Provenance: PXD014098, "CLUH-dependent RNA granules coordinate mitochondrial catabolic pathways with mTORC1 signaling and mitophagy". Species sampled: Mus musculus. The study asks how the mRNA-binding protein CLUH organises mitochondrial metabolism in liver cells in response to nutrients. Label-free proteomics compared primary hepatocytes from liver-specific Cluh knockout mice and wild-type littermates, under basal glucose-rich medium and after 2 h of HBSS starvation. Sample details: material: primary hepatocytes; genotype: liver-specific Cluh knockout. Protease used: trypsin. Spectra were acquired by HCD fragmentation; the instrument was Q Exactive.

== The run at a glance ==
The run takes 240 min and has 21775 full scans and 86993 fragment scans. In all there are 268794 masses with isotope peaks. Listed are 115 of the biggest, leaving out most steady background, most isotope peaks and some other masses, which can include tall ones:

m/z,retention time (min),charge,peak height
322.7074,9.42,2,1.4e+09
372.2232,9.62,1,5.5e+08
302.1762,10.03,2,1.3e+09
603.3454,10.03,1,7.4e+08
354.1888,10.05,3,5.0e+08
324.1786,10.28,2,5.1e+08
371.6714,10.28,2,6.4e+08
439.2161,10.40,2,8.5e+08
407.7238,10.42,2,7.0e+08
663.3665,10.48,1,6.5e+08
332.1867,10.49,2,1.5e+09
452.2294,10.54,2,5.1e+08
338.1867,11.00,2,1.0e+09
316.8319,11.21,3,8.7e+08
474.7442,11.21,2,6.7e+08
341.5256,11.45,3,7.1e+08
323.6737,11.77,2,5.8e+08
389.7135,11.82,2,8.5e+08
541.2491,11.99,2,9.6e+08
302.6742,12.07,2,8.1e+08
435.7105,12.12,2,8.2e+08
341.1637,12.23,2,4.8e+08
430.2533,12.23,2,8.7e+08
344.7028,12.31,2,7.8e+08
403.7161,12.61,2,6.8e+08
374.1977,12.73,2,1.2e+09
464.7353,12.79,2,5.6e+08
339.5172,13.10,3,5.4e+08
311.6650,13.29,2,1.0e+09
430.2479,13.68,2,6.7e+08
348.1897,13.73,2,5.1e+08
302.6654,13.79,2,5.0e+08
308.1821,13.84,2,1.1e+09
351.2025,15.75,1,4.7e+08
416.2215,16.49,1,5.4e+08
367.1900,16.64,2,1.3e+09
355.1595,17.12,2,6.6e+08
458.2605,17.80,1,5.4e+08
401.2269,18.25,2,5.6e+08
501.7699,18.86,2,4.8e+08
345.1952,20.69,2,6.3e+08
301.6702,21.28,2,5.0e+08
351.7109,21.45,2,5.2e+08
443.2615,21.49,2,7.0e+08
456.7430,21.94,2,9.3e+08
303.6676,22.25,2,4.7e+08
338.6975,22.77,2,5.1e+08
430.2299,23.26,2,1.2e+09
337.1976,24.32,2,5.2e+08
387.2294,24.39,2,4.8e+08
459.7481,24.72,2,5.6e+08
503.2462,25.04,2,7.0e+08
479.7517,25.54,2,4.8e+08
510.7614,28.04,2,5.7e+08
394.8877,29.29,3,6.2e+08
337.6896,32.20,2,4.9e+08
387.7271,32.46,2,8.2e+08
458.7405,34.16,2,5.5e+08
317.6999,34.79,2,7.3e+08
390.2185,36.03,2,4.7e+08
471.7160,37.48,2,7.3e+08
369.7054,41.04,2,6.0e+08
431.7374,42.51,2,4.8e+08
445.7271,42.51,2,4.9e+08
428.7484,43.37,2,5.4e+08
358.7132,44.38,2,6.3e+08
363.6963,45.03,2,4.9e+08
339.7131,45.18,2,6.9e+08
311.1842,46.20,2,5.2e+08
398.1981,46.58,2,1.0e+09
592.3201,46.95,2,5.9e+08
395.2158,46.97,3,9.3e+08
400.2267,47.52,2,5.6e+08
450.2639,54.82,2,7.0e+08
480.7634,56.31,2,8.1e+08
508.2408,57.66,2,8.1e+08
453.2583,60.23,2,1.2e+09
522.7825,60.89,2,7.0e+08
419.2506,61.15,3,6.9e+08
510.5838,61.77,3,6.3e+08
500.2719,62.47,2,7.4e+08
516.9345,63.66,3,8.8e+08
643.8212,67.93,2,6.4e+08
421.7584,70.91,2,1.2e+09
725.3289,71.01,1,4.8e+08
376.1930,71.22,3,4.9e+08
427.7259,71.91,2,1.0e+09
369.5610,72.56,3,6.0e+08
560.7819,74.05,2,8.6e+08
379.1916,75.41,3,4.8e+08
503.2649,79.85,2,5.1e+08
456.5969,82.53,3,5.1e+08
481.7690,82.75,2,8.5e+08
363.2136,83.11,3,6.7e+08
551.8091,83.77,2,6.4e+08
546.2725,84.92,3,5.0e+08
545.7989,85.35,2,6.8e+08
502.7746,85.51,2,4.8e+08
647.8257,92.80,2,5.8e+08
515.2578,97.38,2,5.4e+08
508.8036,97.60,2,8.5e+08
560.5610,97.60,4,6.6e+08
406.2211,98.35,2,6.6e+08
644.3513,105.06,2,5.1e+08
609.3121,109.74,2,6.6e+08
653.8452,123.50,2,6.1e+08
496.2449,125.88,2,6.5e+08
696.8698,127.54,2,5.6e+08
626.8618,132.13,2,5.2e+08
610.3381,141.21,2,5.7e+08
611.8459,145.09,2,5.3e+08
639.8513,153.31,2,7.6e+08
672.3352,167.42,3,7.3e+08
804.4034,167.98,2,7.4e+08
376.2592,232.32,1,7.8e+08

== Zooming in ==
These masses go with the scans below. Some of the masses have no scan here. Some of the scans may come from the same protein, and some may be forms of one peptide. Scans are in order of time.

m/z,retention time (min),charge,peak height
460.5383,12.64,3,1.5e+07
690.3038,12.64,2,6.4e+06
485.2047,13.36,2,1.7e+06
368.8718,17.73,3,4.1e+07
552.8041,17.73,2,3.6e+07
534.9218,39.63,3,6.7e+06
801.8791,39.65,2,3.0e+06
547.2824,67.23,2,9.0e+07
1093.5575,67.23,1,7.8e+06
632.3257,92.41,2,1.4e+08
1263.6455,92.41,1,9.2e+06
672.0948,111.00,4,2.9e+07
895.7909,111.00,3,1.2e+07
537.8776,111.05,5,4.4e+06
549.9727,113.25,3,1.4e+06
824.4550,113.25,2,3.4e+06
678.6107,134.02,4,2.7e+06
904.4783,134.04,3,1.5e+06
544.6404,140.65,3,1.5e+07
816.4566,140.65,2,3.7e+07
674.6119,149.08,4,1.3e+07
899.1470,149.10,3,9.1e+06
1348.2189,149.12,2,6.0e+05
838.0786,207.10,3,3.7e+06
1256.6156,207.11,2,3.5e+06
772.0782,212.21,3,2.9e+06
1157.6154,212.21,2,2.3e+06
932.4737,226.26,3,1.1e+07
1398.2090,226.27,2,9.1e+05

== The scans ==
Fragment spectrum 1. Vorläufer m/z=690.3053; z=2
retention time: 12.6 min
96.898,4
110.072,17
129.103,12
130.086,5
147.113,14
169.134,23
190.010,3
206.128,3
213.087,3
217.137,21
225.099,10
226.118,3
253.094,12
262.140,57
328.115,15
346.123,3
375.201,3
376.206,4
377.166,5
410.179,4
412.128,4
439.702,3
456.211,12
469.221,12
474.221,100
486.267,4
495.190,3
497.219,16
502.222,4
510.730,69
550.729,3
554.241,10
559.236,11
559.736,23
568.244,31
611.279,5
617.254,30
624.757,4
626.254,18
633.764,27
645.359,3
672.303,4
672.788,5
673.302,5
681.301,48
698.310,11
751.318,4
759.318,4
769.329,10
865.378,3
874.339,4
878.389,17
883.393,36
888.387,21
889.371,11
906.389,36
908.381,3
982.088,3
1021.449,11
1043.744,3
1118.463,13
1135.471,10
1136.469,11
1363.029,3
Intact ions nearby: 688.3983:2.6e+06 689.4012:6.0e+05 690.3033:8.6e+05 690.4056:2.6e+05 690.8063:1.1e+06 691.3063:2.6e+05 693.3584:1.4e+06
Peak annotations: [(147.113, "y1 +K"), (262.140, "y2 +D"), (377.166, "y3 +D"), (474.221, "y4 +P"), (611.279, "y5 +H"), (698.310, "y6 +S"), (883.393, "y8 +GQ"), (510.730, "y9++ +H"), (1135.471, "y10 +D"), (568.244, "y10++"), (633.764, "y11++ +M"), (497.219, "b4"), (554.241, "b5 +G"), (769.329, "b7 +QS"), (906.389, "b8 +H"), (502.222, "b9++ +P"), (1118.463, "b10 +D"), (559.736, "b10++"), (617.254, "b11++ +D"), (129.103, "y1-H2O"), (130.086, "y1-NH3"), (456.211, "y4-H2O"), (865.378, "y8-H2O"), (559.236, "y10-H2O++"), (624.757, "y11-H2O++"), (751.318, "b7-H2O"), (888.387, "b8-H2O"), (889.371, "b8-NH3"), (550.729, "b10-H2O++"), (217.137, "a2"), (469.221, "a4"), (681.301, "prec-H2O++"), (213.087, "int PD"), (225.099, "int SH"), (253.094, "int DH"), (328.115, "int PDD"), (410.179, "int HGQS"), (110.072, "immonium H"), (1136.469, "y10 isotope")]
Top candidate: LMDHGQSHPDDK (0.99)

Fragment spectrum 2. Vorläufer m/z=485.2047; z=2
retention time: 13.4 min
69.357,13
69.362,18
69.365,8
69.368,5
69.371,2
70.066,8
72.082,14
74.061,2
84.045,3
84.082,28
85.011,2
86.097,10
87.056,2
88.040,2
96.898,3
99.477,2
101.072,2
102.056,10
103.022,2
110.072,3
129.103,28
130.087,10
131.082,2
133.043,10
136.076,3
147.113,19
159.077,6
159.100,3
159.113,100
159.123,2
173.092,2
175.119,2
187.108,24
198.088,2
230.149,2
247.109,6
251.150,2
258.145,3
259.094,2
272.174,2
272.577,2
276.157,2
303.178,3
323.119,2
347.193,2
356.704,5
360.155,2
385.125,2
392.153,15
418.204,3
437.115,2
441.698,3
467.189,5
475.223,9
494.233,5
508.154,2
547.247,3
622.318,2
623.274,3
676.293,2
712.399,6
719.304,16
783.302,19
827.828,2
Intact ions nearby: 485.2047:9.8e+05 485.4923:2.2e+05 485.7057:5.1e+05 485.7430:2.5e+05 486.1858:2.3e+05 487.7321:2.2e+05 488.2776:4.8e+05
Peak annotations: [(147.113, "y1 +K"), (276.157, "y2 +E"), (347.193, "y3 +A"), (494.233, "y4 +M(+15.99)"), (623.274, "y5 +E"), (783.302, "y6 +C(+57.02)"), (392.153, "y6++"), (187.108, "b2 +SV"), (129.103, "y1-H2O"), (130.087, "y1-NH3"), (258.145, "y2-H2O"), (719.304, "y6-CH4SO"), (360.155, "y6-CH4SO++"), (159.113, "a2"), (437.115, "int C(+57.02)EM(+15.99)"), (508.154, "int C(+57.02)EM(+15.99)A"), (72.082, "immonium V"), (84.045, "immonium E-H2O"), (84.082, "immonium K-NH3"), (102.056, "immonium E"), (133.043, "immonium C(cam)")]
Top candidate: SVC(+57.02)EM(+15.99)AEK (0.99)

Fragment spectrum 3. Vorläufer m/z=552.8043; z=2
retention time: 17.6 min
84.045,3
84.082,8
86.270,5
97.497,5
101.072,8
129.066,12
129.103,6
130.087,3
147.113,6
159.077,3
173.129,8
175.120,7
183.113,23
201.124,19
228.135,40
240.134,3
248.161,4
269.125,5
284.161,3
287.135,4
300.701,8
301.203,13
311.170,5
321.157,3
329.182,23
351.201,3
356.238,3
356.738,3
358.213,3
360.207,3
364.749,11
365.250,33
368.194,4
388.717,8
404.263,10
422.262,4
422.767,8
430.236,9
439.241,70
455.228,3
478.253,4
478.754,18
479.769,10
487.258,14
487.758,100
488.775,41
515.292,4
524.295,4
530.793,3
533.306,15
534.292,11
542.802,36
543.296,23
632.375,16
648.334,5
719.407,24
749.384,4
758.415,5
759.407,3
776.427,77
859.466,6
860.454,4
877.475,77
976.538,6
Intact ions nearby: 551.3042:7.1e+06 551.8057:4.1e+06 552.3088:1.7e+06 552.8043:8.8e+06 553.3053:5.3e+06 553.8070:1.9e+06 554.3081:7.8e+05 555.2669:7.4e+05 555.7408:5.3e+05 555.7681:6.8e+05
Peak annotations: [(147.113, "y1 +K"), (248.161, "y2 +T"), (404.263, "y3 +R"), (533.306, "y4 +E"), (632.375, "y5 +V"), (719.407, "y6 +S"), (360.207, "y6++"), (776.427, "y7 +G"), (388.717, "y7++"), (877.475, "y8 +T"), (439.241, "y8++"), (976.538, "y9 +V"), (488.775, "y9++"), (524.295, "y10++ +A"), (129.066, "b2 +GA"), (228.135, "b3 +V"), (329.182, "b4 +T"), (129.103, "y1-H2O"), (130.087, "y1-NH3"), (515.292, "y4-H2O"), (351.201, "y6-H2O++"), (758.415, "y7-H2O"), (759.407, "y7-NH3"), (859.466, "y8-H2O"), (860.454, "y8-NH3"), (430.236, "y8-H2O++"), (479.769, "y9-H2O++"), (311.170, "b4-H2O"), (368.194, "b5-H2O"), (455.228, "b6-H2O"), (101.072, "a2"), (159.077, "int TG"), (173.129, "int VT-CO"), (183.113, "int VT-H2O"), (201.124, "int VT"), (84.045, "immonium E-H2O"), (84.082, "immonium K-NH3")]
Top candidate: GAVTGSVERTK (0.99)

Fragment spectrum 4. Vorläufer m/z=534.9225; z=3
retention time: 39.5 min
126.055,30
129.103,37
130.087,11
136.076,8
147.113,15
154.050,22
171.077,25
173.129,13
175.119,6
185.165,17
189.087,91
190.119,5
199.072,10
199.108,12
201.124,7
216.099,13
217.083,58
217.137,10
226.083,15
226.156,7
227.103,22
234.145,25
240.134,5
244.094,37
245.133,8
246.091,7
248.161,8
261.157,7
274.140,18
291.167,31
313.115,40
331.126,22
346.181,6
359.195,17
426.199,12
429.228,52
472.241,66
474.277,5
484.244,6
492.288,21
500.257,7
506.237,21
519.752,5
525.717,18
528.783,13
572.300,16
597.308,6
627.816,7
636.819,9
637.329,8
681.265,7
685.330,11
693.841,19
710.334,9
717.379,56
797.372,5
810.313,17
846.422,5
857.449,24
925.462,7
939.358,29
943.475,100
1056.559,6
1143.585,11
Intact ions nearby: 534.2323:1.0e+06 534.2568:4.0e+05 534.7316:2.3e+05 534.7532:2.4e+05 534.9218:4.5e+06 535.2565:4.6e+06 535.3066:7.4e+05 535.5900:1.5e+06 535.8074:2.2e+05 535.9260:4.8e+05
Peak annotations: [(147.113, "y1 +K"), (234.145, "y2 +S"), (717.379, "y6"), (359.195, "y6++"), (846.422, "y7 +E"), (943.475, "y8 +P"), (472.241, "y8++"), (1056.559, "y9 +L"), (528.783, "y9++"), (1143.585, "y10 +S"), (572.300, "y10++"), (636.819, "y11++ +E"), (693.841, "y12++ +N"), (217.083, "b2 +SE"), (331.126, "b3 +N"), (129.103, "y1-H2O"), (130.087, "y1-NH3"), (925.462, "y8-H2O"), (627.816, "y11-H2O++"), (685.330, "y12-NH3++"), (199.072, "b2-H2O"), (313.115, "b3-H2O"), (189.087, "a2"), (173.129, "int SL-CO"), (199.108, "int PE-CO"), (201.124, "int SL"), (216.099, "int EN-CO"), (226.083, "int EN-H2O"), (226.156, "int PK"), (227.103, "int PE"), (244.094, "int EN"), (484.244, "int EPKE"), (710.334, "int PEPKEE")]
Top candidate: SENESLPEPKEESK (0.99)

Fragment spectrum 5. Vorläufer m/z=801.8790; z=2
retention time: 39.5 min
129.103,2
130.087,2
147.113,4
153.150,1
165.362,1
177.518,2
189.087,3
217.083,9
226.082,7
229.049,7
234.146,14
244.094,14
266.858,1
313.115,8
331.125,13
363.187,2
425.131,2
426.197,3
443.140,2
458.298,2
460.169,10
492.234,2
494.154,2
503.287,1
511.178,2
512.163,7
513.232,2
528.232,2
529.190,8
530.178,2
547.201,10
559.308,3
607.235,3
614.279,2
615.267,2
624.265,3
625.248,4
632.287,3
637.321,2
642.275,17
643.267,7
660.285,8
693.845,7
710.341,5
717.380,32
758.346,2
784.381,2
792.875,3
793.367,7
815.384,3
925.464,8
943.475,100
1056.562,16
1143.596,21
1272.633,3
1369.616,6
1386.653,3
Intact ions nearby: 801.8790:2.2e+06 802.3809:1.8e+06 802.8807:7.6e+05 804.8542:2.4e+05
The same neutral mass as scan 4, in a different charge state and at about the same time. Shared peaks include that scan's b3, y1, y2, y6, y8, y9, y10 and y12++.
Peak annotations: [(147.113, "y1 +K"), (234.146, "y2 +S"), (363.187, "y3 +E"), (492.234, "y4 +E"), (717.380, "y6 +PK"), (943.475, "y8 +PE"), (1056.562, "y9 +L"), (1143.596, "y10 +S"), (1272.633, "y11 +E"), (693.845, "y12++ +N"), (217.083, "b2 +SE"), (331.125, "b3 +N"), (460.169, "b4 +E"), (547.201, "b5 +S"), (660.285, "b6 +L"), (1369.616, "b12"), (129.103, "y1-H2O"), (130.087, "y1-NH3"), (925.464, "y8-H2O"), (313.115, "b3-H2O"), (443.140, "b4-NH3"), (529.190, "b5-H2O"), (530.178, "b5-NH3"), (642.275, "b6-H2O"), (189.087, "a2"), (632.287, "a6"), (792.875, "prec-H2O++"), (793.367, "prec-NH3++"), (226.082, "int EN-H2O"), (244.094, "int EN"), (710.341, "int PEPKEE")]
Top candidate: SENESLPEPKEESK (0.99)

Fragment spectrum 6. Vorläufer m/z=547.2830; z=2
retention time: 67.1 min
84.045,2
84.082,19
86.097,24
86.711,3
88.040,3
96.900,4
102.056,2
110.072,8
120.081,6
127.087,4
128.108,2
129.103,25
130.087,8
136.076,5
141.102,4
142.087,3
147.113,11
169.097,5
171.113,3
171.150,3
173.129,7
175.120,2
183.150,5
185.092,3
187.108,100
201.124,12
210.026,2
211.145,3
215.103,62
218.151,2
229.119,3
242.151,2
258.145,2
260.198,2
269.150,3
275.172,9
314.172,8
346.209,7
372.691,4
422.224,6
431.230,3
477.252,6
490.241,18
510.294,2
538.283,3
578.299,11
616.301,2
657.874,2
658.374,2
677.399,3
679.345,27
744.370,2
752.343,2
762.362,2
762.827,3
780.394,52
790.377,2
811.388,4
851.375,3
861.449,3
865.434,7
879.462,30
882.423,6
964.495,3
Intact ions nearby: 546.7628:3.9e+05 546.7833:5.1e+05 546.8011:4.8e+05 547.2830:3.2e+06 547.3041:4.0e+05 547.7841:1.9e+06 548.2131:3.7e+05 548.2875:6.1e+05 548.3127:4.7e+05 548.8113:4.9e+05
Peak annotations: [(147.113, "y1 +K"), (218.151, "y2 +A"), (275.172, "y3 +G"), (346.209, "y4 +A"), (477.252, "y5 +M"), (578.299, "y6 +T"), (679.345, "y7 +T"), (780.394, "y8 +T"), (879.462, "y9 +V"), (215.103, "b2 +DV"), (314.172, "b3 +V"), (129.103, "y1-H2O"), (130.087, "y1-NH3"), (201.124, "y2-NH3"), (258.145, "y3-NH3"), (861.449, "y9-H2O"), (431.230, "y9-H2O++"), (88.040, "a1"), (187.108, "a2"), (538.283, "prec-H2O++"), (84.082, "immonium K-NH3")]
Top candidate: DVVTTTMAGAK (0.99)

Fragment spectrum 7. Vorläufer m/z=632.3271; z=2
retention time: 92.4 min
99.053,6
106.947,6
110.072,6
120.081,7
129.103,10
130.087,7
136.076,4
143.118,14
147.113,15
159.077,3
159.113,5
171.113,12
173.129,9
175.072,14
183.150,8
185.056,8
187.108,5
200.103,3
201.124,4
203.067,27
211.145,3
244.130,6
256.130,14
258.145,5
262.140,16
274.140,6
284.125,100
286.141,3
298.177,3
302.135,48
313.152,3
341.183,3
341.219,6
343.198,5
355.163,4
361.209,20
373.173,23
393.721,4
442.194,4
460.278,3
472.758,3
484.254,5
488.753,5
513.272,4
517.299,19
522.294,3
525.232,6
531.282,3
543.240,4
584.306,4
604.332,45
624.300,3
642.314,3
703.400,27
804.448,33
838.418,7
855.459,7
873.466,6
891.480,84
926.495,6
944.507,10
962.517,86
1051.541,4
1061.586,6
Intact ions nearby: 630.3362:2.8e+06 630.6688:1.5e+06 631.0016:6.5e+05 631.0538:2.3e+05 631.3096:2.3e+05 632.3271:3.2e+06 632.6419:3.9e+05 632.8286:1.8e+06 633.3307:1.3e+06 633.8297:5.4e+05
Peak annotations: [(147.113, "y1 +K"), (262.140, "y2 +D"), (361.209, "y3 +V"), (460.278, "y4 +V"), (517.299, "y5 +G"), (604.332, "y6 +S"), (703.400, "y7 +V"), (804.448, "y8 +T"), (891.480, "y9 +S"), (962.517, "y10 +A"), (1061.586, "y11 +V"), (203.067, "b2 +DS"), (302.135, "b3 +V"), (373.173, "b4 +A"), (129.103, "y1-H2O"), (130.087, "y1-NH3"), (244.130, "y2-H2O"), (343.198, "y3-H2O"), (393.721, "y8-H2O++"), (873.466, "y9-H2O"), (944.507, "y10-H2O"), (472.758, "y10-H2O++"), (522.294, "y11-H2O++"), (185.056, "b2-H2O"), (284.125, "b3-H2O"), (355.163, "b4-H2O"), (442.194, "b5-H2O"), (543.240, "b6-H2O"), (642.314, "b7-H2O"), (175.072, "a2"), (274.140, "a3"), (143.118, "int VA-CO"), (159.077, "int AS"), (159.113, "int SV-CO"), (171.113, "int VA"), (173.129, "int TV-CO"), (187.108, "int SV"), (201.124, "int TV"), (258.145, "int SVA")]
Top candidate: DSVASTVSGVVDK (0.99)

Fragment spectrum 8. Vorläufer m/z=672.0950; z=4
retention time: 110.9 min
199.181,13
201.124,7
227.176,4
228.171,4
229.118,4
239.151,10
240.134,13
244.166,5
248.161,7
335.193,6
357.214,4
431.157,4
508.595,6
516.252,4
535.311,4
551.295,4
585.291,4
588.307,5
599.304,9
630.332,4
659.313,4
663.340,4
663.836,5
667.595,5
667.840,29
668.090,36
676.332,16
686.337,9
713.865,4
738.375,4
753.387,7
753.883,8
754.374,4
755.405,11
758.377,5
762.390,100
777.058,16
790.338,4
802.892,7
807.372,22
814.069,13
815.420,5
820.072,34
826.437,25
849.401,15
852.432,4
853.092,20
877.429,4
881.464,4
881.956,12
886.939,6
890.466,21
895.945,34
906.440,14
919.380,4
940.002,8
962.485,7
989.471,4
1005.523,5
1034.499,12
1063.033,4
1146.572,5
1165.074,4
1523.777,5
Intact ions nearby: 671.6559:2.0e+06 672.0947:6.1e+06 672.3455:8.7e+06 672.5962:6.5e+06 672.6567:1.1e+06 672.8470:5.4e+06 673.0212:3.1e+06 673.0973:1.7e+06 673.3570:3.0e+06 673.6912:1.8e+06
Peak annotations: [(248.161, "y2 +TK"), (335.193, "y3 +S"), (535.311, "y5 +SL"), (713.865, "y12++"), (1523.777, "y13 +P"), (762.390, "y13++"), (508.595, "y13+++"), (826.437, "y14++ +K"), (551.295, "y14+++"), (890.466, "y15++ +Q"), (940.002, "y16++ +V"), (1005.523, "y17++ +M"), (1063.033, "y18++ +D"), (1165.074, "y20++ +GF"), (777.058, "y20+++"), (820.072, "y21+++ +E"), (853.092, "y22+++ +V"), (228.171, "b2 +KV"), (357.214, "b3 +E"), (676.332, "b6 +GFD"), (807.372, "b7 +M"), (906.440, "b8 +V"), (1034.499, "b9 +Q"), (630.332, "b11++ +KP"), (753.387, "y13-H2O++"), (753.883, "y13-NH3++"), (881.464, "y15-H2O++"), (881.956, "y15-NH3++"), (667.595, "prec-H2O++++"), (667.840, "prec-NH3++++"), (229.118, "int VE"), (668.090, "prec-NH3++++ isotope")]
Top candidate: KVEGFDMVQKPSNYERLESLSTK (0.99)
Further peaks fit a co-eluting peptide: VTNEYNESLLYSPEEPK (3+, m/z 671.32): b2 201.124, y2 244.166, y5 599.304, y6 686.337, y7 849.401, y8 962.485

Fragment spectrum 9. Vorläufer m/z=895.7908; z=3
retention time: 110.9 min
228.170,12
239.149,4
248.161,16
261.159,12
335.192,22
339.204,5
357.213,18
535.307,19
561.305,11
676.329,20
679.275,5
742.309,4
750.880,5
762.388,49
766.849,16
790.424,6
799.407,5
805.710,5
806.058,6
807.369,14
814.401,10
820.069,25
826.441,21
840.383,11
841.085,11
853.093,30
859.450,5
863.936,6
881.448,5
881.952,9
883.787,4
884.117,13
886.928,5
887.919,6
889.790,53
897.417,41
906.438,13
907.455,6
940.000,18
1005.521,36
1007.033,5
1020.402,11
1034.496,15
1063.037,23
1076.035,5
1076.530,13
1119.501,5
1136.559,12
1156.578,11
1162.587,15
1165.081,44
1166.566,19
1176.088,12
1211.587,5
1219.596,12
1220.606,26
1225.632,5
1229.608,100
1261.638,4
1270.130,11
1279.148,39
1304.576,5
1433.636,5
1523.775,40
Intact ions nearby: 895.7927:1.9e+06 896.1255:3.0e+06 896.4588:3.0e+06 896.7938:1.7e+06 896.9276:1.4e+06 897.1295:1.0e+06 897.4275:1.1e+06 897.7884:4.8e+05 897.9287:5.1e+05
The same neutral mass as scan 8, in a different charge state and at about the same time. Recurring here: scan 8's y13++, y14++, y16++, y17++, y18++, y20++, y21+++ and y22+++.
Peak annotations: [(248.161, "y2 +TK"), (335.192, "y3 +S"), (535.307, "y5 +SL"), (1225.632, "y10"), (1523.775, "y13 +PSN"), (762.388, "y13++"), (826.441, "y14++ +K"), (940.000, "y16++ +VQ"), (1005.521, "y17++ +M"), (1063.037, "y18++ +D"), (1136.559, "y19++ +F"), (1165.081, "y20++ +G"), (1229.608, "y21++ +E"), (820.069, "y21+++"), (1279.148, "y22++ +V"), (853.093, "y22+++"), (228.170, "b2 +KV"), (357.213, "b3 +E"), (561.305, "b5 +GF"), (676.329, "b6 +D"), (807.369, "b7 +M"), (906.438, "b8 +V"), (1034.496, "b9 +Q"), (1162.587, "b10 +K"), (1076.035, "b18++"), (1176.088, "b20++ +SL"), (1219.596, "b21++ +S"), (1270.130, "b22++ +T"), (881.448, "y15-H2O++"), (881.952, "y15-NH3++"), (1156.578, "y20-NH3++"), (1220.606, "y21-H2O++"), (339.204, "b3-H2O"), (889.790, "prec-H2O+++")]
Top candidate: KVEGFDMVQKPSNYERLESLSTK (0.99)

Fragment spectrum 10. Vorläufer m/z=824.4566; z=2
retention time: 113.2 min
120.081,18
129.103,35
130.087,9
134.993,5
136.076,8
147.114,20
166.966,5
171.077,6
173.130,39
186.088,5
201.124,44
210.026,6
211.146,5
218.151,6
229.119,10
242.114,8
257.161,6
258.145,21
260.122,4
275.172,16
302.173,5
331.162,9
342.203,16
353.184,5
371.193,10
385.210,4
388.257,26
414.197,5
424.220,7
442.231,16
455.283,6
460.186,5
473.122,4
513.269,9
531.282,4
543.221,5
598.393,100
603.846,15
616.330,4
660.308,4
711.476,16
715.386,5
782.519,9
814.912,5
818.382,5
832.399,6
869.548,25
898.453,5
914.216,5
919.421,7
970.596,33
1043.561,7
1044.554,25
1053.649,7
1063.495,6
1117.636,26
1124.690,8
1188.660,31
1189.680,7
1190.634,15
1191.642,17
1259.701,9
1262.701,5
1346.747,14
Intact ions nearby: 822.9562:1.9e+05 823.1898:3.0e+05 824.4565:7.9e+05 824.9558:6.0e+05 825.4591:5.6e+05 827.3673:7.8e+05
Peak annotations: [(147.114, "y1 +K"), (275.172, "y2 +Q"), (388.257, "y3 +I"), (598.393, "y5 +PI"), (711.476, "y6 +L"), (782.519, "y7 +A"), (869.548, "y8 +S"), (970.596, "y9 +T"), (1117.636, "y10 +M(+15.99)"), (1188.660, "y11 +A"), (1259.701, "y12 +A"), (1346.747, "y13 +S"), (201.124, "b2 +TV"), (302.173, "b3 +T"), (531.282, "b6 +SAA"), (129.103, "y1-H2O"), (130.087, "y1-NH3"), (257.161, "y2-H2O"), (258.145, "y2-NH3"), (715.386, "y14-H2O++"), (371.193, "b4-H2O"), (442.231, "b5-H2O"), (513.269, "b6-H2O"), (660.308, "b7-H2O"), (919.421, "b10-H2O"), (173.130, "a2"), (211.146, "int LP"), (331.162, "int TSAA")]
Top candidate: TVTSAAM(+15.99)TSALPIIQK (0.99)

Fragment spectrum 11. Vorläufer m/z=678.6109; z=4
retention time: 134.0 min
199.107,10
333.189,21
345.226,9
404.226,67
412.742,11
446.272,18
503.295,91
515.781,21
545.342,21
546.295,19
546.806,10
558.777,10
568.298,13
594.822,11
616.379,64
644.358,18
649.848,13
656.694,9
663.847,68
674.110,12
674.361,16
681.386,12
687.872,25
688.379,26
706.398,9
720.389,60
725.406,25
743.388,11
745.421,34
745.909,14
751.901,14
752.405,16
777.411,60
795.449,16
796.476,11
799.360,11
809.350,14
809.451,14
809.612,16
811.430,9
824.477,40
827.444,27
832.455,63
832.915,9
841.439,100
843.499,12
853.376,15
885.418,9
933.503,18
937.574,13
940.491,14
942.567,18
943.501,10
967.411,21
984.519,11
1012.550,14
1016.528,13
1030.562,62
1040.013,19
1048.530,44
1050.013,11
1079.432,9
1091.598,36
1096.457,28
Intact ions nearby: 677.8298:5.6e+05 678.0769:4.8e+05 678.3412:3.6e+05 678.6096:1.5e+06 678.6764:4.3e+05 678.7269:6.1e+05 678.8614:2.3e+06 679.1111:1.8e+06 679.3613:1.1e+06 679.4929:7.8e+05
Peak annotations: [(333.189, "y3 +SAR"), (404.226, "y4 +A"), (503.295, "y5 +V"), (616.379, "y6 +I"), (745.421, "y7 +E"), (832.455, "y8 +S"), (933.503, "y9 +T"), (1030.562, "y10 +P"), (515.781, "y10++"), (558.777, "b9++"), (663.847, "b11++ +PI"), (720.389, "b12++ +L"), (777.411, "b13++ +N"), (841.439, "b14++ +Q"), (940.491, "b16++ +PT"), (1048.530, "b18++ +SE"), (1012.550, "y10-H2O"), (1040.013, "b18-NH3++"), (674.110, "prec-H2O++++"), (199.107, "int PT"), (674.361, "prec-H2O++++ isotope")]
Top candidate: GLDRM(+15.99)EERLPILNQPTSEIVASAR (0.99)

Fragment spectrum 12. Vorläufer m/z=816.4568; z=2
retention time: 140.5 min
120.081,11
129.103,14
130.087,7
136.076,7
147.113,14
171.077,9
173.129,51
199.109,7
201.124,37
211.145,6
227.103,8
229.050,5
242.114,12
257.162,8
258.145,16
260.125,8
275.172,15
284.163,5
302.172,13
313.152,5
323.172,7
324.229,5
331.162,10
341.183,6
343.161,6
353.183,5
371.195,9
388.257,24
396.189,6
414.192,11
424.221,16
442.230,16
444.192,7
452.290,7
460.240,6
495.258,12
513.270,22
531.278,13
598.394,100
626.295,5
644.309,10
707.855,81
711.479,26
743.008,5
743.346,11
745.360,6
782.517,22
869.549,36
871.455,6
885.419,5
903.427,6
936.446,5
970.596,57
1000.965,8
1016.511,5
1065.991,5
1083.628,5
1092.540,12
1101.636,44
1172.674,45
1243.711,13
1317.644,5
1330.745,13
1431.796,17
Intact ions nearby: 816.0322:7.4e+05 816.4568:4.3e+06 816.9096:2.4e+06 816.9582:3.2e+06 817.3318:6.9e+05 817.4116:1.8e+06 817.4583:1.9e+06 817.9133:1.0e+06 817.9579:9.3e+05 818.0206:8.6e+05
Against scan 10, this peptide measures about 16.00 Da lighter. Recurring here: that scan's y1, y2, y3, y5, y6, y7, y8 and y9. Shifted by that mass: scan 10's y10 to 1101.636, y11 to 1172.674, y12 to 1243.711, y13 to 1330.745.
Peak annotations: [(147.113, "y1 +K"), (275.172, "y2 +Q"), (388.257, "y3 +I"), (598.394, "y5 +PI"), (711.479, "y6 +L"), (782.517, "y7 +A"), (869.549, "y8 +S"), (970.596, "y9 +T"), (1101.636, "y10 +M"), (1172.674, "y11 +A"), (1243.711, "y12 +A"), (1330.745, "y13 +S"), (1431.796, "y14 +T"), (201.124, "b2 +TV"), (302.172, "b3 +T"), (460.240, "b5 +SA"), (531.278, "b6 +A"), (129.103, "y1-H2O"), (130.087, "y1-NH3"), (257.162, "y2-H2O"), (258.145, "y2-NH3"), (1083.628, "y10-H2O"), (284.163, "b3-H2O"), (371.195, "b4-H2O"), (442.230, "b5-H2O"), (513.270, "b6-H2O"), (644.309, "b7-H2O"), (745.360, "b8-H2O"), (903.427, "b10-H2O"), (1016.511, "b11-H2O"), (173.129, "a2"), (211.145, "int LP"), (242.114, "int TSA-H2O"), (260.125, "int TSA"), (324.229, "int LPI"), (331.162, "int TSAA"), (452.290, "int PIIQ")]
Top candidate: TVTSAAMTSALPIIQK (0.99)

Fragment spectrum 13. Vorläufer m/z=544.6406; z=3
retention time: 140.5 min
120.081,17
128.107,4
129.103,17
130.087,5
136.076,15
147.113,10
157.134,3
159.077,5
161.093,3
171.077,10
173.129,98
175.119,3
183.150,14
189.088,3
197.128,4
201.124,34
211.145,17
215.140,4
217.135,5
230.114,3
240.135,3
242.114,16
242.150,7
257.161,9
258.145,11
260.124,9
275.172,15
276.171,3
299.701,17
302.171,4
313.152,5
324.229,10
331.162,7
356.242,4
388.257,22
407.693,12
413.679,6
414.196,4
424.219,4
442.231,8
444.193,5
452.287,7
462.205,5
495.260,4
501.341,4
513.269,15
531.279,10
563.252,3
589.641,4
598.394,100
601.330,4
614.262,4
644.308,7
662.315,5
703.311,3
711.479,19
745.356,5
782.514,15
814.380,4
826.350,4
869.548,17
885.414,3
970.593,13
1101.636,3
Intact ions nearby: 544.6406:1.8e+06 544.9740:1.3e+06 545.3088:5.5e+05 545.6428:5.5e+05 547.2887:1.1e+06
The same neutral mass as scan 12, at another charge and at about the same time. Shared peaks include that scan's y2, y3, y5, y6, y7, y8, y9 and y10.
Peak annotations: [(147.113, "y1 +K"), (275.172, "y2 +Q"), (388.257, "y3 +I"), (501.341, "y4 +I"), (598.394, "y5 +P"), (299.701, "y5++"), (711.479, "y6 +L"), (356.242, "y6++"), (782.514, "y7 +A"), (869.548, "y8 +S"), (970.593, "y9 +T"), (1101.636, "y10 +M"), (201.124, "b2 +TV"), (302.171, "b3 +T"), (531.279, "b6 +SAA"), (662.315, "b7 +M"), (129.103, "y1-H2O"), (130.087, "y1-NH3"), (257.161, "y2-H2O"), (258.145, "y2-NH3"), (442.231, "b5-H2O"), (513.269, "b6-H2O"), (644.308, "b7-H2O"), (745.356, "b8-H2O"), (173.129, "a2"), (159.077, "int SA"), (161.093, "int TS-CO"), (171.077, "int TS-H2O"), (183.150, "int LP-CO"), (189.088, "int TS"), (211.145, "int LP"), (230.114, "int SAA"), (242.114, "int TSA-H2O"), (242.150, "int IQ"), (260.124, "int TSA"), (324.229, "int LPI"), (331.162, "int TSAA"), (452.287, "int PIIQ")]
Top candidate: TVTSAAMTSALPIIQK (0.99)

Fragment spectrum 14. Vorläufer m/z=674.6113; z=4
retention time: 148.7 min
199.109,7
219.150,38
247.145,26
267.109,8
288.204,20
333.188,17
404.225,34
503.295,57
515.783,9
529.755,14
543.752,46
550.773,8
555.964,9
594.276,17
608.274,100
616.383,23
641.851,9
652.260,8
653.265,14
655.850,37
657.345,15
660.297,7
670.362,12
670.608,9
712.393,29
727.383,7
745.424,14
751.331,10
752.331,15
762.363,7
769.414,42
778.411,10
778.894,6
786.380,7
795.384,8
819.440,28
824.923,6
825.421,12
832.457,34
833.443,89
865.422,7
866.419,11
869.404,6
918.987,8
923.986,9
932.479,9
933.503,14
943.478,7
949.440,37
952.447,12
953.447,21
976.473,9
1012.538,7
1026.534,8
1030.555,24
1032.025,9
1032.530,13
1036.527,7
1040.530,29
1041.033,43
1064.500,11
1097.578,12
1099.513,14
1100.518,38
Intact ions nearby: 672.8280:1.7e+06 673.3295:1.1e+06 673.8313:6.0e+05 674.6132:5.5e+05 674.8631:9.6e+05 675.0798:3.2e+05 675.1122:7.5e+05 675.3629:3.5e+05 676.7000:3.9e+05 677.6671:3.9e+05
Compared with scan 11, the neutral mass is about 16.00 Da lighter. Shared peaks include scan 11's y4, y5, y6, y7, y8, y9, y10 and y10++. Shifted by that mass, divided by the ion's charge: scan 11's b11++ to 655.850, b12++ to 712.393, b13++ to 769.414, b14++ to 833.443, b18++ to 1040.530.
Peak annotations: [(333.188, "y3 +SAR"), (404.225, "y4 +A"), (503.295, "y5 +V"), (616.383, "y6 +I"), (745.424, "y7 +E"), (832.457, "y8 +S"), (933.503, "y9 +T"), (1030.555, "y10 +P"), (515.783, "y10++"), (655.850, "b11++"), (712.393, "b12++ +L"), (769.414, "b13++ +N"), (833.443, "b14++ +Q"), (555.964, "b14+++"), (1040.530, "b18++"), (1012.538, "y10-H2O"), (824.923, "b14-NH3++"), (923.986, "b16-NH3++"), (1032.025, "b18-NH3++"), (670.362, "prec-NH3++++"), (199.109, "int PT"), (670.608, "prec-NH3++++ isotope"), (825.421, "b14-NH3++ isotope"), (1032.530, "b18-NH3++ isotope"), (1041.033, "b18++ isotope")]
Top candidate: GLDRMEERLPILNQPTSEIVASAR (0.99)

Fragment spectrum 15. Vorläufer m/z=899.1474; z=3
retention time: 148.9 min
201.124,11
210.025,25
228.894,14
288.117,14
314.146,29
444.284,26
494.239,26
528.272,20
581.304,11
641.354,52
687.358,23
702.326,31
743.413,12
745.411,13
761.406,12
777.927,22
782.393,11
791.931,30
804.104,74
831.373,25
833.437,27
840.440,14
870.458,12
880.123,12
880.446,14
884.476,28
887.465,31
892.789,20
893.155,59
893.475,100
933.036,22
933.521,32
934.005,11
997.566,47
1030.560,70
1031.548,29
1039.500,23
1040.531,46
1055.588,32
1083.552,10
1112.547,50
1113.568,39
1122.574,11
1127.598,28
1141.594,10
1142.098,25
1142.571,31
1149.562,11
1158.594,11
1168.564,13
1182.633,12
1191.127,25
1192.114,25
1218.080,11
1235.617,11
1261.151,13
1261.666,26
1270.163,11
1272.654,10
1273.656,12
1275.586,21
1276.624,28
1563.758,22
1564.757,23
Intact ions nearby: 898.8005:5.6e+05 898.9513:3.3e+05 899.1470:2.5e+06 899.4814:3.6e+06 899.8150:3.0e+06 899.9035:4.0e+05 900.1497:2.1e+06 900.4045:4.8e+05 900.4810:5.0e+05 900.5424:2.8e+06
Same neutral mass as scan 14, at another charge and at about the same time. Shared peaks include scan 14's b14++, b18++, y7 and y10.
Peak annotations: [(745.411, "y7"), (1030.560, "y10 +PTS"), (1158.594, "y11 +Q"), (1272.654, "y12 +N"), (933.036, "y17++"), (997.566, "y18++ +E"), (1127.598, "y20++ +ME"), (804.104, "y21+++ +R"), (702.326, "b6"), (831.373, "b7 +E"), (494.239, "b8++ +R"), (833.437, "b14++"), (1040.531, "b18++"), (1261.151, "b23++"), (1141.594, "y11-NH3"), (893.155, "prec-H2O+++"), (893.475, "prec-NH3+++"), (1273.656, "y12 isotope")]
Top candidate: GLDRMEERLPILNQPTSEIVASAR (0.90)

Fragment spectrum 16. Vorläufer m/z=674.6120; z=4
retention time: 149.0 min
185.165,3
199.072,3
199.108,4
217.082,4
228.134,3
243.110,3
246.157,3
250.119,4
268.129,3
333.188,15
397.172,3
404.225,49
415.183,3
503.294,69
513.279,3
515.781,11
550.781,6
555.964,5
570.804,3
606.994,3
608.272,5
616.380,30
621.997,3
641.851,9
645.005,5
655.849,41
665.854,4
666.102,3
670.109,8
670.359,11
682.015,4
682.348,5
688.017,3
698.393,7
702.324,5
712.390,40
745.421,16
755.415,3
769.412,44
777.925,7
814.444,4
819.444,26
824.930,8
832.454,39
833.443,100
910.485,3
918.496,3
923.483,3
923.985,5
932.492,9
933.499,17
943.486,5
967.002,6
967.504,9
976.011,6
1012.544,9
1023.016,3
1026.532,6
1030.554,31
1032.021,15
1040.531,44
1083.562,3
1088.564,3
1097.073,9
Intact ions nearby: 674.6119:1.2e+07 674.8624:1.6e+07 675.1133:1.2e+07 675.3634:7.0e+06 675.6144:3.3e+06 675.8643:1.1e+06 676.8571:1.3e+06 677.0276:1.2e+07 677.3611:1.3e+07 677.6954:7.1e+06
Same neutral mass as scan 15, at another charge and at about the same time. Recurring here: that scan's b6, b14++, b18++, y7 and y10.
Peak annotations: [(246.157, "y2 +AR"), (333.188, "y3 +S"), (404.225, "y4 +A"), (503.294, "y5 +V"), (616.380, "y6 +I"), (745.421, "y7 +E"), (832.454, "y8 +S"), (933.499, "y9 +T"), (1030.554, "y10 +P"), (515.781, "y10++"), (702.324, "b6"), (550.781, "b9++ +ERL"), (655.849, "b11++ +PI"), (712.390, "b12++ +L"), (769.412, "b13++ +N"), (513.279, "b13+++"), (833.443, "b14++ +Q"), (555.964, "b14+++"), (932.492, "b16++ +PT"), (621.997, "b16+++"), (976.011, "b17++ +S"), (1040.531, "b18++ +E"), (1097.073, "b19++ +I"), (814.444, "y8-H2O"), (1012.544, "y10-H2O"), (570.804, "y11-H2O++"), (268.129, "b3-H2O"), (824.930, "b14-NH3++"), (923.483, "b16-H2O++"), (923.985, "b16-NH3++"), (967.002, "b17-H2O++"), (967.504, "b17-NH3++"), (1032.021, "b18-NH3++"), (1088.564, "b19-NH3++"), (670.109, "prec-H2O++++"), (670.359, "prec-NH3++++"), (199.072, "int SE-H2O"), (199.108, "int PT"), (217.082, "int SE"), (228.134, "int LN"), (243.110, "int NQ"), (415.183, "int PTSE")]
Top candidate: GLDRMEERLPILNQPTSEIVASAR (0.99)

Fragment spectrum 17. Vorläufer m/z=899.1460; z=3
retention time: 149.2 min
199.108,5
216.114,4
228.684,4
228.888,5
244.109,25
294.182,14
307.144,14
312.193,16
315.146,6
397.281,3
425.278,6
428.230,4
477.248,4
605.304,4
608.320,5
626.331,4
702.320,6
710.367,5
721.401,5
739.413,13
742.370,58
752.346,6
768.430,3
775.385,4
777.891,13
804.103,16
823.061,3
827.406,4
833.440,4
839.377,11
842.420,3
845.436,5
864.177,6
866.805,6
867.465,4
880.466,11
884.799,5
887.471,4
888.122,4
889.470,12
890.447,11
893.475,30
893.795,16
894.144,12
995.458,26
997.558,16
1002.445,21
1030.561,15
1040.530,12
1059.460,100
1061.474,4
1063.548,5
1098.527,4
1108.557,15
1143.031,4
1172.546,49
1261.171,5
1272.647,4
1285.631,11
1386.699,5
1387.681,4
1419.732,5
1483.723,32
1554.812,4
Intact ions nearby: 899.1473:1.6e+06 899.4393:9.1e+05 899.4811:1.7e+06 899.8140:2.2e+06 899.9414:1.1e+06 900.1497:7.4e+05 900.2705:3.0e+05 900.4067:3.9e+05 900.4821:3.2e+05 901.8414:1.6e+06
Same neutral mass as scan 14, in a different charge state. The peaks in common include that scan's b14++, b18++ and y10.
Peak annotations: [(1030.561, "y10"), (1272.647, "y12 +NQ"), (997.558, "y18++"), (804.103, "y21+++ +RME"), (702.320, "b6"), (833.440, "b14++"), (1040.530, "b18++"), (1261.171, "b23++"), (893.475, "prec-NH3+++")]
Top candidate: GLDRMEERLPILNQPTSEIVASAR (0.60)
Further peaks fit a co-eluting peptide: GWAPTLIGYSM(+15.99)QGLC(+57.02)K (2+, m/z 899.44): b2 244.109, y2 307.144, b3 315.146, y4 477.248, b6 626.331, b7 739.413, y6 752.346, y7 839.377, y8 1002.445, y9 1059.460, y10 1172.546, y11 1285.631, y13 1483.723

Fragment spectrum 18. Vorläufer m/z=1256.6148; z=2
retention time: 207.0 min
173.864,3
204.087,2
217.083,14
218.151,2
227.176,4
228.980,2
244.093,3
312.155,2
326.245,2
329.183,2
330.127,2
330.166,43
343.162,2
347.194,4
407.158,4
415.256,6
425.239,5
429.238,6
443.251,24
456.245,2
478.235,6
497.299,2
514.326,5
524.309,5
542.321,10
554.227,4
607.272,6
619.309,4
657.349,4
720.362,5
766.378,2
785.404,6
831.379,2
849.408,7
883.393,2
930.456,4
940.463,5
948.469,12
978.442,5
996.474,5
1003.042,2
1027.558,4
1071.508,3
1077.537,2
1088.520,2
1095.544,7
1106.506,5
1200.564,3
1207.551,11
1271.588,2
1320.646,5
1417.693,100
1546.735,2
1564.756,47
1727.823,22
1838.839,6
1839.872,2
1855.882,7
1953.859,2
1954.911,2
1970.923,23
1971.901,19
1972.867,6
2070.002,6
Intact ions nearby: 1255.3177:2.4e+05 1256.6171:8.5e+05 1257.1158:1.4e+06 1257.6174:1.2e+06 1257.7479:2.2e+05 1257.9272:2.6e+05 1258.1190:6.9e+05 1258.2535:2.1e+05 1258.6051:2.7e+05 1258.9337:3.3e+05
Peak annotations: [(218.151, "y2 +AK"), (347.194, "y3 +E"), (478.235, "y4 +M"), (607.272, "y5 +E"), (720.362, "y6 +L"), (849.408, "y7 +E"), (978.442, "y8 +E"), (1106.506, "y9 +Q"), (1207.551, "y10 +T"), (1320.646, "y11 +L"), (1417.693, "y12 +P"), (1564.756, "y13 +F"), (1727.823, "y14 +Y"), (1855.882, "y15 +Q"), (1970.923, "y16 +D"), (2070.002, "y17 +V"), (217.083, "b2 +SE"), (330.166, "b3 +L"), (443.251, "b4 +L"), (542.321, "b5 +V"), (657.349, "b6 +D"), (785.404, "b7 +Q"), (948.469, "b8 +Y"), (1095.544, "b9 +F"), (329.183, "y3-H2O"), (1546.735, "y13-H2O"), (1838.839, "y15-NH3"), (312.155, "b3-H2O"), (425.239, "b4-H2O"), (524.309, "b5-H2O"), (930.456, "b8-H2O"), (1077.537, "b9-H2O"), (415.256, "a4"), (514.326, "a5"), (227.176, "int LL"), (244.093, "int DQ"), (326.245, "int LLV"), (343.162, "int VDQ"), (407.158, "int DQY"), (456.245, "int LVDQ"), (554.227, "int DQYF")]
Top candidate: SELLVDQYFPLTQEELEMEAK (0.99)

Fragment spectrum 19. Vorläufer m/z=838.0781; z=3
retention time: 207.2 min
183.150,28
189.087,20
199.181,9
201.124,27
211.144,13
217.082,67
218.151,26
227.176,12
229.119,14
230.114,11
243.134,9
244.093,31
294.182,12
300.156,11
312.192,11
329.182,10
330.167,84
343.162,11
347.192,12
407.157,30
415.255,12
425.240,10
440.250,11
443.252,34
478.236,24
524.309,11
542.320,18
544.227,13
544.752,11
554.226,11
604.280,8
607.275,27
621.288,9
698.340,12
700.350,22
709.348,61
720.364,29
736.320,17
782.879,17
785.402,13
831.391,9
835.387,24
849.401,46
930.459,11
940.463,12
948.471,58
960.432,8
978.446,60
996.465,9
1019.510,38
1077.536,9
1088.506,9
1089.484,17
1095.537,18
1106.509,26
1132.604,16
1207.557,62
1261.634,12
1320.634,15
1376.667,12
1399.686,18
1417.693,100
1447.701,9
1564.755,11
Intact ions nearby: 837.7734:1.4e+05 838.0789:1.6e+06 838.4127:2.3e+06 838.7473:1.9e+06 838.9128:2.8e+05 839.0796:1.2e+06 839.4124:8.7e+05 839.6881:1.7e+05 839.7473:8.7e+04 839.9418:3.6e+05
The same neutral mass as scan 18, at another charge and at about the same time. Shared peaks include that scan's y6, y7, y8, y9, y10, y11, y12 and y13.
Peak annotations: [(218.151, "y2 +AK"), (347.192, "y3 +E"), (478.236, "y4 +M"), (607.275, "y5 +E"), (720.364, "y6 +L"), (849.401, "y7 +E"), (978.446, "y8 +E"), (1106.509, "y9 +Q"), (1207.557, "y10 +T"), (604.280, "y10++"), (1320.634, "y11 +L"), (1417.693, "y12 +P"), (709.348, "y12++"), (1564.755, "y13 +F"), (782.879, "y13++"), (217.082, "b2 +SE"), (330.167, "b3 +L"), (443.252, "b4 +L"), (542.320, "b5 +V"), (785.402, "b7 +DQ"), (948.471, "b8 +Y"), (1095.537, "b9 +F"), (201.124, "y2-NH3"), (329.182, "y3-H2O"), (831.391, "y7-H2O"), (960.432, "y8-H2O"), (1088.506, "y9-H2O"), (1089.484, "y9-NH3"), (544.752, "y9-H2O++"), (1399.686, "y12-H2O"), (700.350, "y12-H2O++"), (425.240, "b4-H2O"), (524.309, "b5-H2O"), (930.459, "b8-H2O"), (1077.536, "b9-H2O"), (189.087, "a2"), (415.255, "a4"), (183.150, "int PL-CO"), (199.181, "int LL-CO"), (211.144, "int PL"), (227.176, "int LL"), (230.114, "int TQ"), (243.134, "int EL"), (244.093, "int DQ"), (294.182, "int PLT-H2O"), (312.192, "int PLT"), (343.162, "int VDQ"), (407.157, "int DQY"), (440.250, "int PLTQ"), (554.226, "int DQYF"), (698.340, "int PLTQEE")]
Top candidate: SELLVDQYFPLTQEELEMEAK (0.99)
Further peaks fit a co-eluting peptide: DLADELALVDVMEDK (2+, m/z 838.41): b2 229.119, b3 300.156, b5 544.227, y5 621.288, y6 736.320, y7 835.387, y9 1019.510, y11 1261.634, y12 1376.667, y13 1447.701

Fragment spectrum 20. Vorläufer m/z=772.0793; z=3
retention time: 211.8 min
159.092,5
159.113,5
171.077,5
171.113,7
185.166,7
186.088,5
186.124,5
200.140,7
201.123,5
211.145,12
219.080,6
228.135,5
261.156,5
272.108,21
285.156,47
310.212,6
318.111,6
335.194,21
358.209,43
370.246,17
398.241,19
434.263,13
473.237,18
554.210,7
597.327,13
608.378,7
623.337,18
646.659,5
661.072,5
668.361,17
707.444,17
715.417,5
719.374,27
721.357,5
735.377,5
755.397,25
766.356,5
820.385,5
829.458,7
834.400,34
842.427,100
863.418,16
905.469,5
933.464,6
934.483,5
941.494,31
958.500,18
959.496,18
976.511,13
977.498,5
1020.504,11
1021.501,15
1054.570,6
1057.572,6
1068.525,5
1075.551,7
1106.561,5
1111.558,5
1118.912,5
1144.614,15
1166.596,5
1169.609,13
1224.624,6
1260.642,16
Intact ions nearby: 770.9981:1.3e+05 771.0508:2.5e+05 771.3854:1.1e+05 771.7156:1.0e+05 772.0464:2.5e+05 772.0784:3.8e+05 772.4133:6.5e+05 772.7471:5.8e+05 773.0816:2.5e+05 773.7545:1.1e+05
Peak annotations: [(335.194, "y3 +STK"), (434.263, "y4 +V"), (597.327, "y5 +Y"), (668.361, "y6 +A"), (755.397, "y7 +S"), (842.427, "y8 +S"), (941.494, "y9 +V"), (1054.570, "y10 +L"), (1169.609, "y11 +D"), (171.113, "b2 +VA"), (285.156, "b3 +N"), (398.241, "b4 +L"), (608.378, "b6 +PL"), (707.444, "b7 +V"), (1260.642, "b12"), (159.092, "y3-H2O++"), (370.246, "a4"), (186.088, "int AN"), (200.140, "int NL-CO"), (211.145, "int LP"), (228.135, "int NL"), (310.212, "int PLV")]
Top candidate: VANLPLVSSTYDLVSSAYVSTK (0.99)
Further peaks fit a co-eluting peptide: GTMLGKIEFEGQSVDFVDPNK (3+, m/z 771.05): y2 261.156, y3 358.209, y4 473.237, y6 719.374, y7 834.400, y8 933.464, y9 1020.504, b10 1106.561

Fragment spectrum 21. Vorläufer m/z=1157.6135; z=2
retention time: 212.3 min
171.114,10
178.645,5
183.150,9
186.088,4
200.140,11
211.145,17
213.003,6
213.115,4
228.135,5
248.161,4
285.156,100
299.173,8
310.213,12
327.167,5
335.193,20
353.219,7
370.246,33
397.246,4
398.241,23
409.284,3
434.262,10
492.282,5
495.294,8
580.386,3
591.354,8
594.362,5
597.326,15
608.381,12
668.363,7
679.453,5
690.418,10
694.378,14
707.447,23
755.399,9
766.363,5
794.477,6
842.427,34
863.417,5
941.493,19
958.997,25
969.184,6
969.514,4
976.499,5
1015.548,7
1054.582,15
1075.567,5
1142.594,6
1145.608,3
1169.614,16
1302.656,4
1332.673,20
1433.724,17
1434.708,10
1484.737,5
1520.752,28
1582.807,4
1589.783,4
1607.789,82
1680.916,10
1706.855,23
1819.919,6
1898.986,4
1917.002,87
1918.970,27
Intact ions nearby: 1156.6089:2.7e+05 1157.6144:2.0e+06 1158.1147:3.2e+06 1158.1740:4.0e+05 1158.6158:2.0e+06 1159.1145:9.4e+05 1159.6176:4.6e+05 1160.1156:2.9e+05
The same neutral mass as scan 20, at another charge and at about the same time. Recurring here: that scan's y4, y5, y6, y7, y8, y9, y10 and y11.
Peak annotations: [(248.161, "y2 +TK"), (335.193, "y3 +S"), (434.262, "y4 +V"), (597.326, "y5 +Y"), (668.363, "y6 +A"), (755.399, "y7 +S"), (842.427, "y8 +S"), (941.493, "y9 +V"), (1054.582, "y10 +L"), (1169.614, "y11 +D"), (1332.673, "y12 +Y"), (1433.724, "y13 +T"), (1520.752, "y14 +S"), (1607.789, "y15 +S"), (1706.855, "y16 +V"), (1917.002, "y18 +PL"), (958.997, "y18++"), (1015.548, "y19++ +L"), (171.114, "b2 +VA"), (285.156, "b3 +N"), (398.241, "b4 +L"), (495.294, "b5 +P"), (608.381, "b6 +L"), (707.447, "b7 +V"), (794.477, "b8 +S"), (1589.783, "y15-H2O"), (1898.986, "y18-H2O"), (591.354, "b6-NH3"), (690.418, "b7-NH3"), (370.246, "a4"), (580.386, "a6"), (679.453, "a7"), (183.150, "int LP-CO"), (186.088, "int AN"), (200.140, "int NL-CO"), (211.145, "int LP"), (228.135, "int NL"), (299.173, "int ANL"), (310.213, "int PLV"), (397.246, "int PLVS")]
Top candidate: VANLPLVSSTYDLVSSAYVSTK (0.99)

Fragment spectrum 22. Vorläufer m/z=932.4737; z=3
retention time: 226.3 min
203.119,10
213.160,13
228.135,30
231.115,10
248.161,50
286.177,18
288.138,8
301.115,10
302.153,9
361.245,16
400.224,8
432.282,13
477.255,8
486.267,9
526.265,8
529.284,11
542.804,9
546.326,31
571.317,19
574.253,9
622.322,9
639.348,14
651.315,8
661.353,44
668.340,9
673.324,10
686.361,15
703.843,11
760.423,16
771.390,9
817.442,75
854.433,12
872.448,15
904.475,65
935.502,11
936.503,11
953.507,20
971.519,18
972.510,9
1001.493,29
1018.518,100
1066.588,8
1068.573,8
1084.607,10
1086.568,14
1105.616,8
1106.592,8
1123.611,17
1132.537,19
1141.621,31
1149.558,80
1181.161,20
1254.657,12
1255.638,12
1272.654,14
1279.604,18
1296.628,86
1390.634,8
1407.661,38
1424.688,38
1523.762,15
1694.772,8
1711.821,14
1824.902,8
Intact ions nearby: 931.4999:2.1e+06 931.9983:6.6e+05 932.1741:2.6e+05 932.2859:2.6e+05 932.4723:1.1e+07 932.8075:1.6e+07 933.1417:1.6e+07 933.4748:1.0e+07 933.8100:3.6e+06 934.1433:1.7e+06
Peak annotations: [(248.161, "y2 +TK"), (361.245, "y3 +I"), (432.282, "y4 +A"), (546.326, "y5 +N"), (661.353, "y6 +D"), (760.423, "y7 +V"), (817.442, "y8 +G"), (904.475, "y9 +S"), (1018.518, "y10 +N"), (1149.558, "y11 +M"), (1296.628, "y12 +F"), (1424.688, "y13 +Q"), (1523.762, "y14 +V"), (1711.821, "y16 +GM"), (1824.902, "y17 +L"), (286.177, "b3 +SVV"), (400.224, "b4 +N"), (872.448, "b9"), (971.519, "b10 +V"), (1084.607, "b11 +L"), (1141.621, "b12 +G"), (1272.654, "b13 +M"), (1001.493, "y10-NH3"), (1132.537, "y11-NH3"), (1279.604, "y12-NH3"), (1407.661, "y13-NH3"), (703.843, "y13-H2O++"), (526.265, "b6-H2O"), (639.348, "b7-H2O"), (854.433, "b9-H2O"), (953.507, "b10-H2O"), (1066.588, "b11-H2O"), (1123.611, "b12-H2O"), (1254.657, "b13-H2O"), (213.160, "int VL"), (228.135, "int IN"), (231.115, "int MV"), (288.138, "int GMV"), (301.115, "int DNA"), (302.153, "int LGM")]
Top candidate: SVVNGSINTVLGMVQFMNSGVDNAITK (0.99)

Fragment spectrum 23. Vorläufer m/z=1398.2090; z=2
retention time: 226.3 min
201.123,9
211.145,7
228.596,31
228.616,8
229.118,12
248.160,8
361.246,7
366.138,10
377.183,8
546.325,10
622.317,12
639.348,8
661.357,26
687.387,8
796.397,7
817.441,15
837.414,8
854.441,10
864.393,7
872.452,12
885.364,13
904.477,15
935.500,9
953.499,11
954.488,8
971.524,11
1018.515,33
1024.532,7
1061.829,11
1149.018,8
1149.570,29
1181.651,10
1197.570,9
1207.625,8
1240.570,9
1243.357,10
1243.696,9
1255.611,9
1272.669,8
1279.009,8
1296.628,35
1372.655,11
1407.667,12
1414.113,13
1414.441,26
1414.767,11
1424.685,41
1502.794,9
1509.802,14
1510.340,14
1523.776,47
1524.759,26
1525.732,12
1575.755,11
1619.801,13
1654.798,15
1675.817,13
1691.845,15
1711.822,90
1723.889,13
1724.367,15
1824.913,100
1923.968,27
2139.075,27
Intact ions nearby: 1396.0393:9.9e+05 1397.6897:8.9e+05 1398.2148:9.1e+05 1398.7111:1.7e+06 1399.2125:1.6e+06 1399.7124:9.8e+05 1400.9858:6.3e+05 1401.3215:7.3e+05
Same neutral mass as scan 22, at another charge and at about the same time. The peaks in common include scan 22's y9, y10, y11, y12, y13, y14, y16 and y17.
Peak annotations: [(248.160, "y2 +TK"), (361.246, "y3 +I"), (546.325, "y5 +NA"), (661.357, "y6 +D"), (817.441, "y8 +GV"), (904.477, "y9 +S"), (1018.515, "y10 +N"), (1149.570, "y11 +M"), (1296.628, "y12 +F"), (1424.685, "y13 +Q"), (1523.776, "y14 +V"), (1654.798, "y15 +M"), (1711.822, "y16 +G"), (1824.913, "y17 +L"), (1923.968, "y18 +V"), (2139.075, "y20 +NT"), (1255.611, "y24++"), (872.452, "b9"), (971.524, "b10 +V"), (1272.669, "b13 +LGM"), (1407.667, "y13-NH3"), (639.348, "b7-H2O"), (854.441, "b9-H2O"), (953.499, "b10-H2O"), (954.488, "b10-NH3"), (201.123, "int SI")]
Top candidate: SVVNGSINTVLGMVQFMNSGVDNAITK (0.99)

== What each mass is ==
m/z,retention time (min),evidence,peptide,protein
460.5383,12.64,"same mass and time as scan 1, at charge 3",LMDHGQSHPDDK,Apool
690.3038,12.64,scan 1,LMDHGQSHPDDK,Apool
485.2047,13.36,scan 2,SVC(+57.02)EM(+15.99)AEK,Plin2
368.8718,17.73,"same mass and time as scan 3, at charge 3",GAVTGSVERTK,Plin2
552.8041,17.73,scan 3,GAVTGSVERTK,Plin2
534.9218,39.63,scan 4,SENESLPEPKEESK,Apool
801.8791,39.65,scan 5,SENESLPEPKEESK,Apool
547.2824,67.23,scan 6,DVVTTTMAGAK,Plin2
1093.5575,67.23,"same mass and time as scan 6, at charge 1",DVVTTTMAGAK,Plin2
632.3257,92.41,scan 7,DSVASTVSGVVDK,Plin2
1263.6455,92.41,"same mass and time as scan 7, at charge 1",DSVASTVSGVVDK,Plin2
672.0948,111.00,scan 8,KVEGFDMVQKPSNYERLESLSTK,Plin2
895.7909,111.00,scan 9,KVEGFDMVQKPSNYERLESLSTK,Plin2
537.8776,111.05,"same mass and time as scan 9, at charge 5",KVEGFDMVQKPSNYERLESLSTK,Plin2
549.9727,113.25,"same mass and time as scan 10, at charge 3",TVTSAAM(+15.99)TSALPIIQK,Plin2
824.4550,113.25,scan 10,TVTSAAM(+15.99)TSALPIIQK,Plin2
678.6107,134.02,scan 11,GLDRM(+15.99)EERLPILNQPTSEIVASAR,Plin2
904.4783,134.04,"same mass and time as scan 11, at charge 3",GLDRM(+15.99)EERLPILNQPTSEIVASAR,Plin2
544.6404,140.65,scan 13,TVTSAAMTSALPIIQK,Plin2
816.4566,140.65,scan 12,TVTSAAMTSALPIIQK,Plin2
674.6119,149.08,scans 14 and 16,GLDRMEERLPILNQPTSEIVASAR,Plin2
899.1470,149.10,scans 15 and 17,GLDRMEERLPILNQPTSEIVASAR,Plin2
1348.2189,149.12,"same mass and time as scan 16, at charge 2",GLDRMEERLPILNQPTSEIVASAR,Plin2
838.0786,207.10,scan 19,SELLVDQYFPLTQEELEMEAK,Plin2
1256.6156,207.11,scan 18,SELLVDQYFPLTQEELEMEAK,Plin2
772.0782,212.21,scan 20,VANLPLVSSTYDLVSSAYVSTK,Plin2
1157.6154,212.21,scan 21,VANLPLVSSTYDLVSSAYVSTK,Plin2
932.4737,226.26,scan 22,SVVNGSINTVLGMVQFMNSGVDNAITK,Plin2
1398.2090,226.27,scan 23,SVVNGSINTVLGMVQFMNSGVDNAITK,Plin2

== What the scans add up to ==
- Scans 1, 4 and 5: 2 peptides of MICOS complex subunit Mic27 (Apool, Q78IK4). These scans cover residues 187-200 and 247-258 of its 265 residues.
- Scans 2, 3, 6, 7, 8, 9, 10, 11, 12, 13, 14, 15, 16, 18, 19, 20, 21, 22 and 23: 10 peptides of Perilipin-2 (Plin2, P43883). These scans cover residues 16-37, 45-52, 56-71, 86-109, 117-140 and 143-224 of its 425 residues. Scan 17 may belong here too.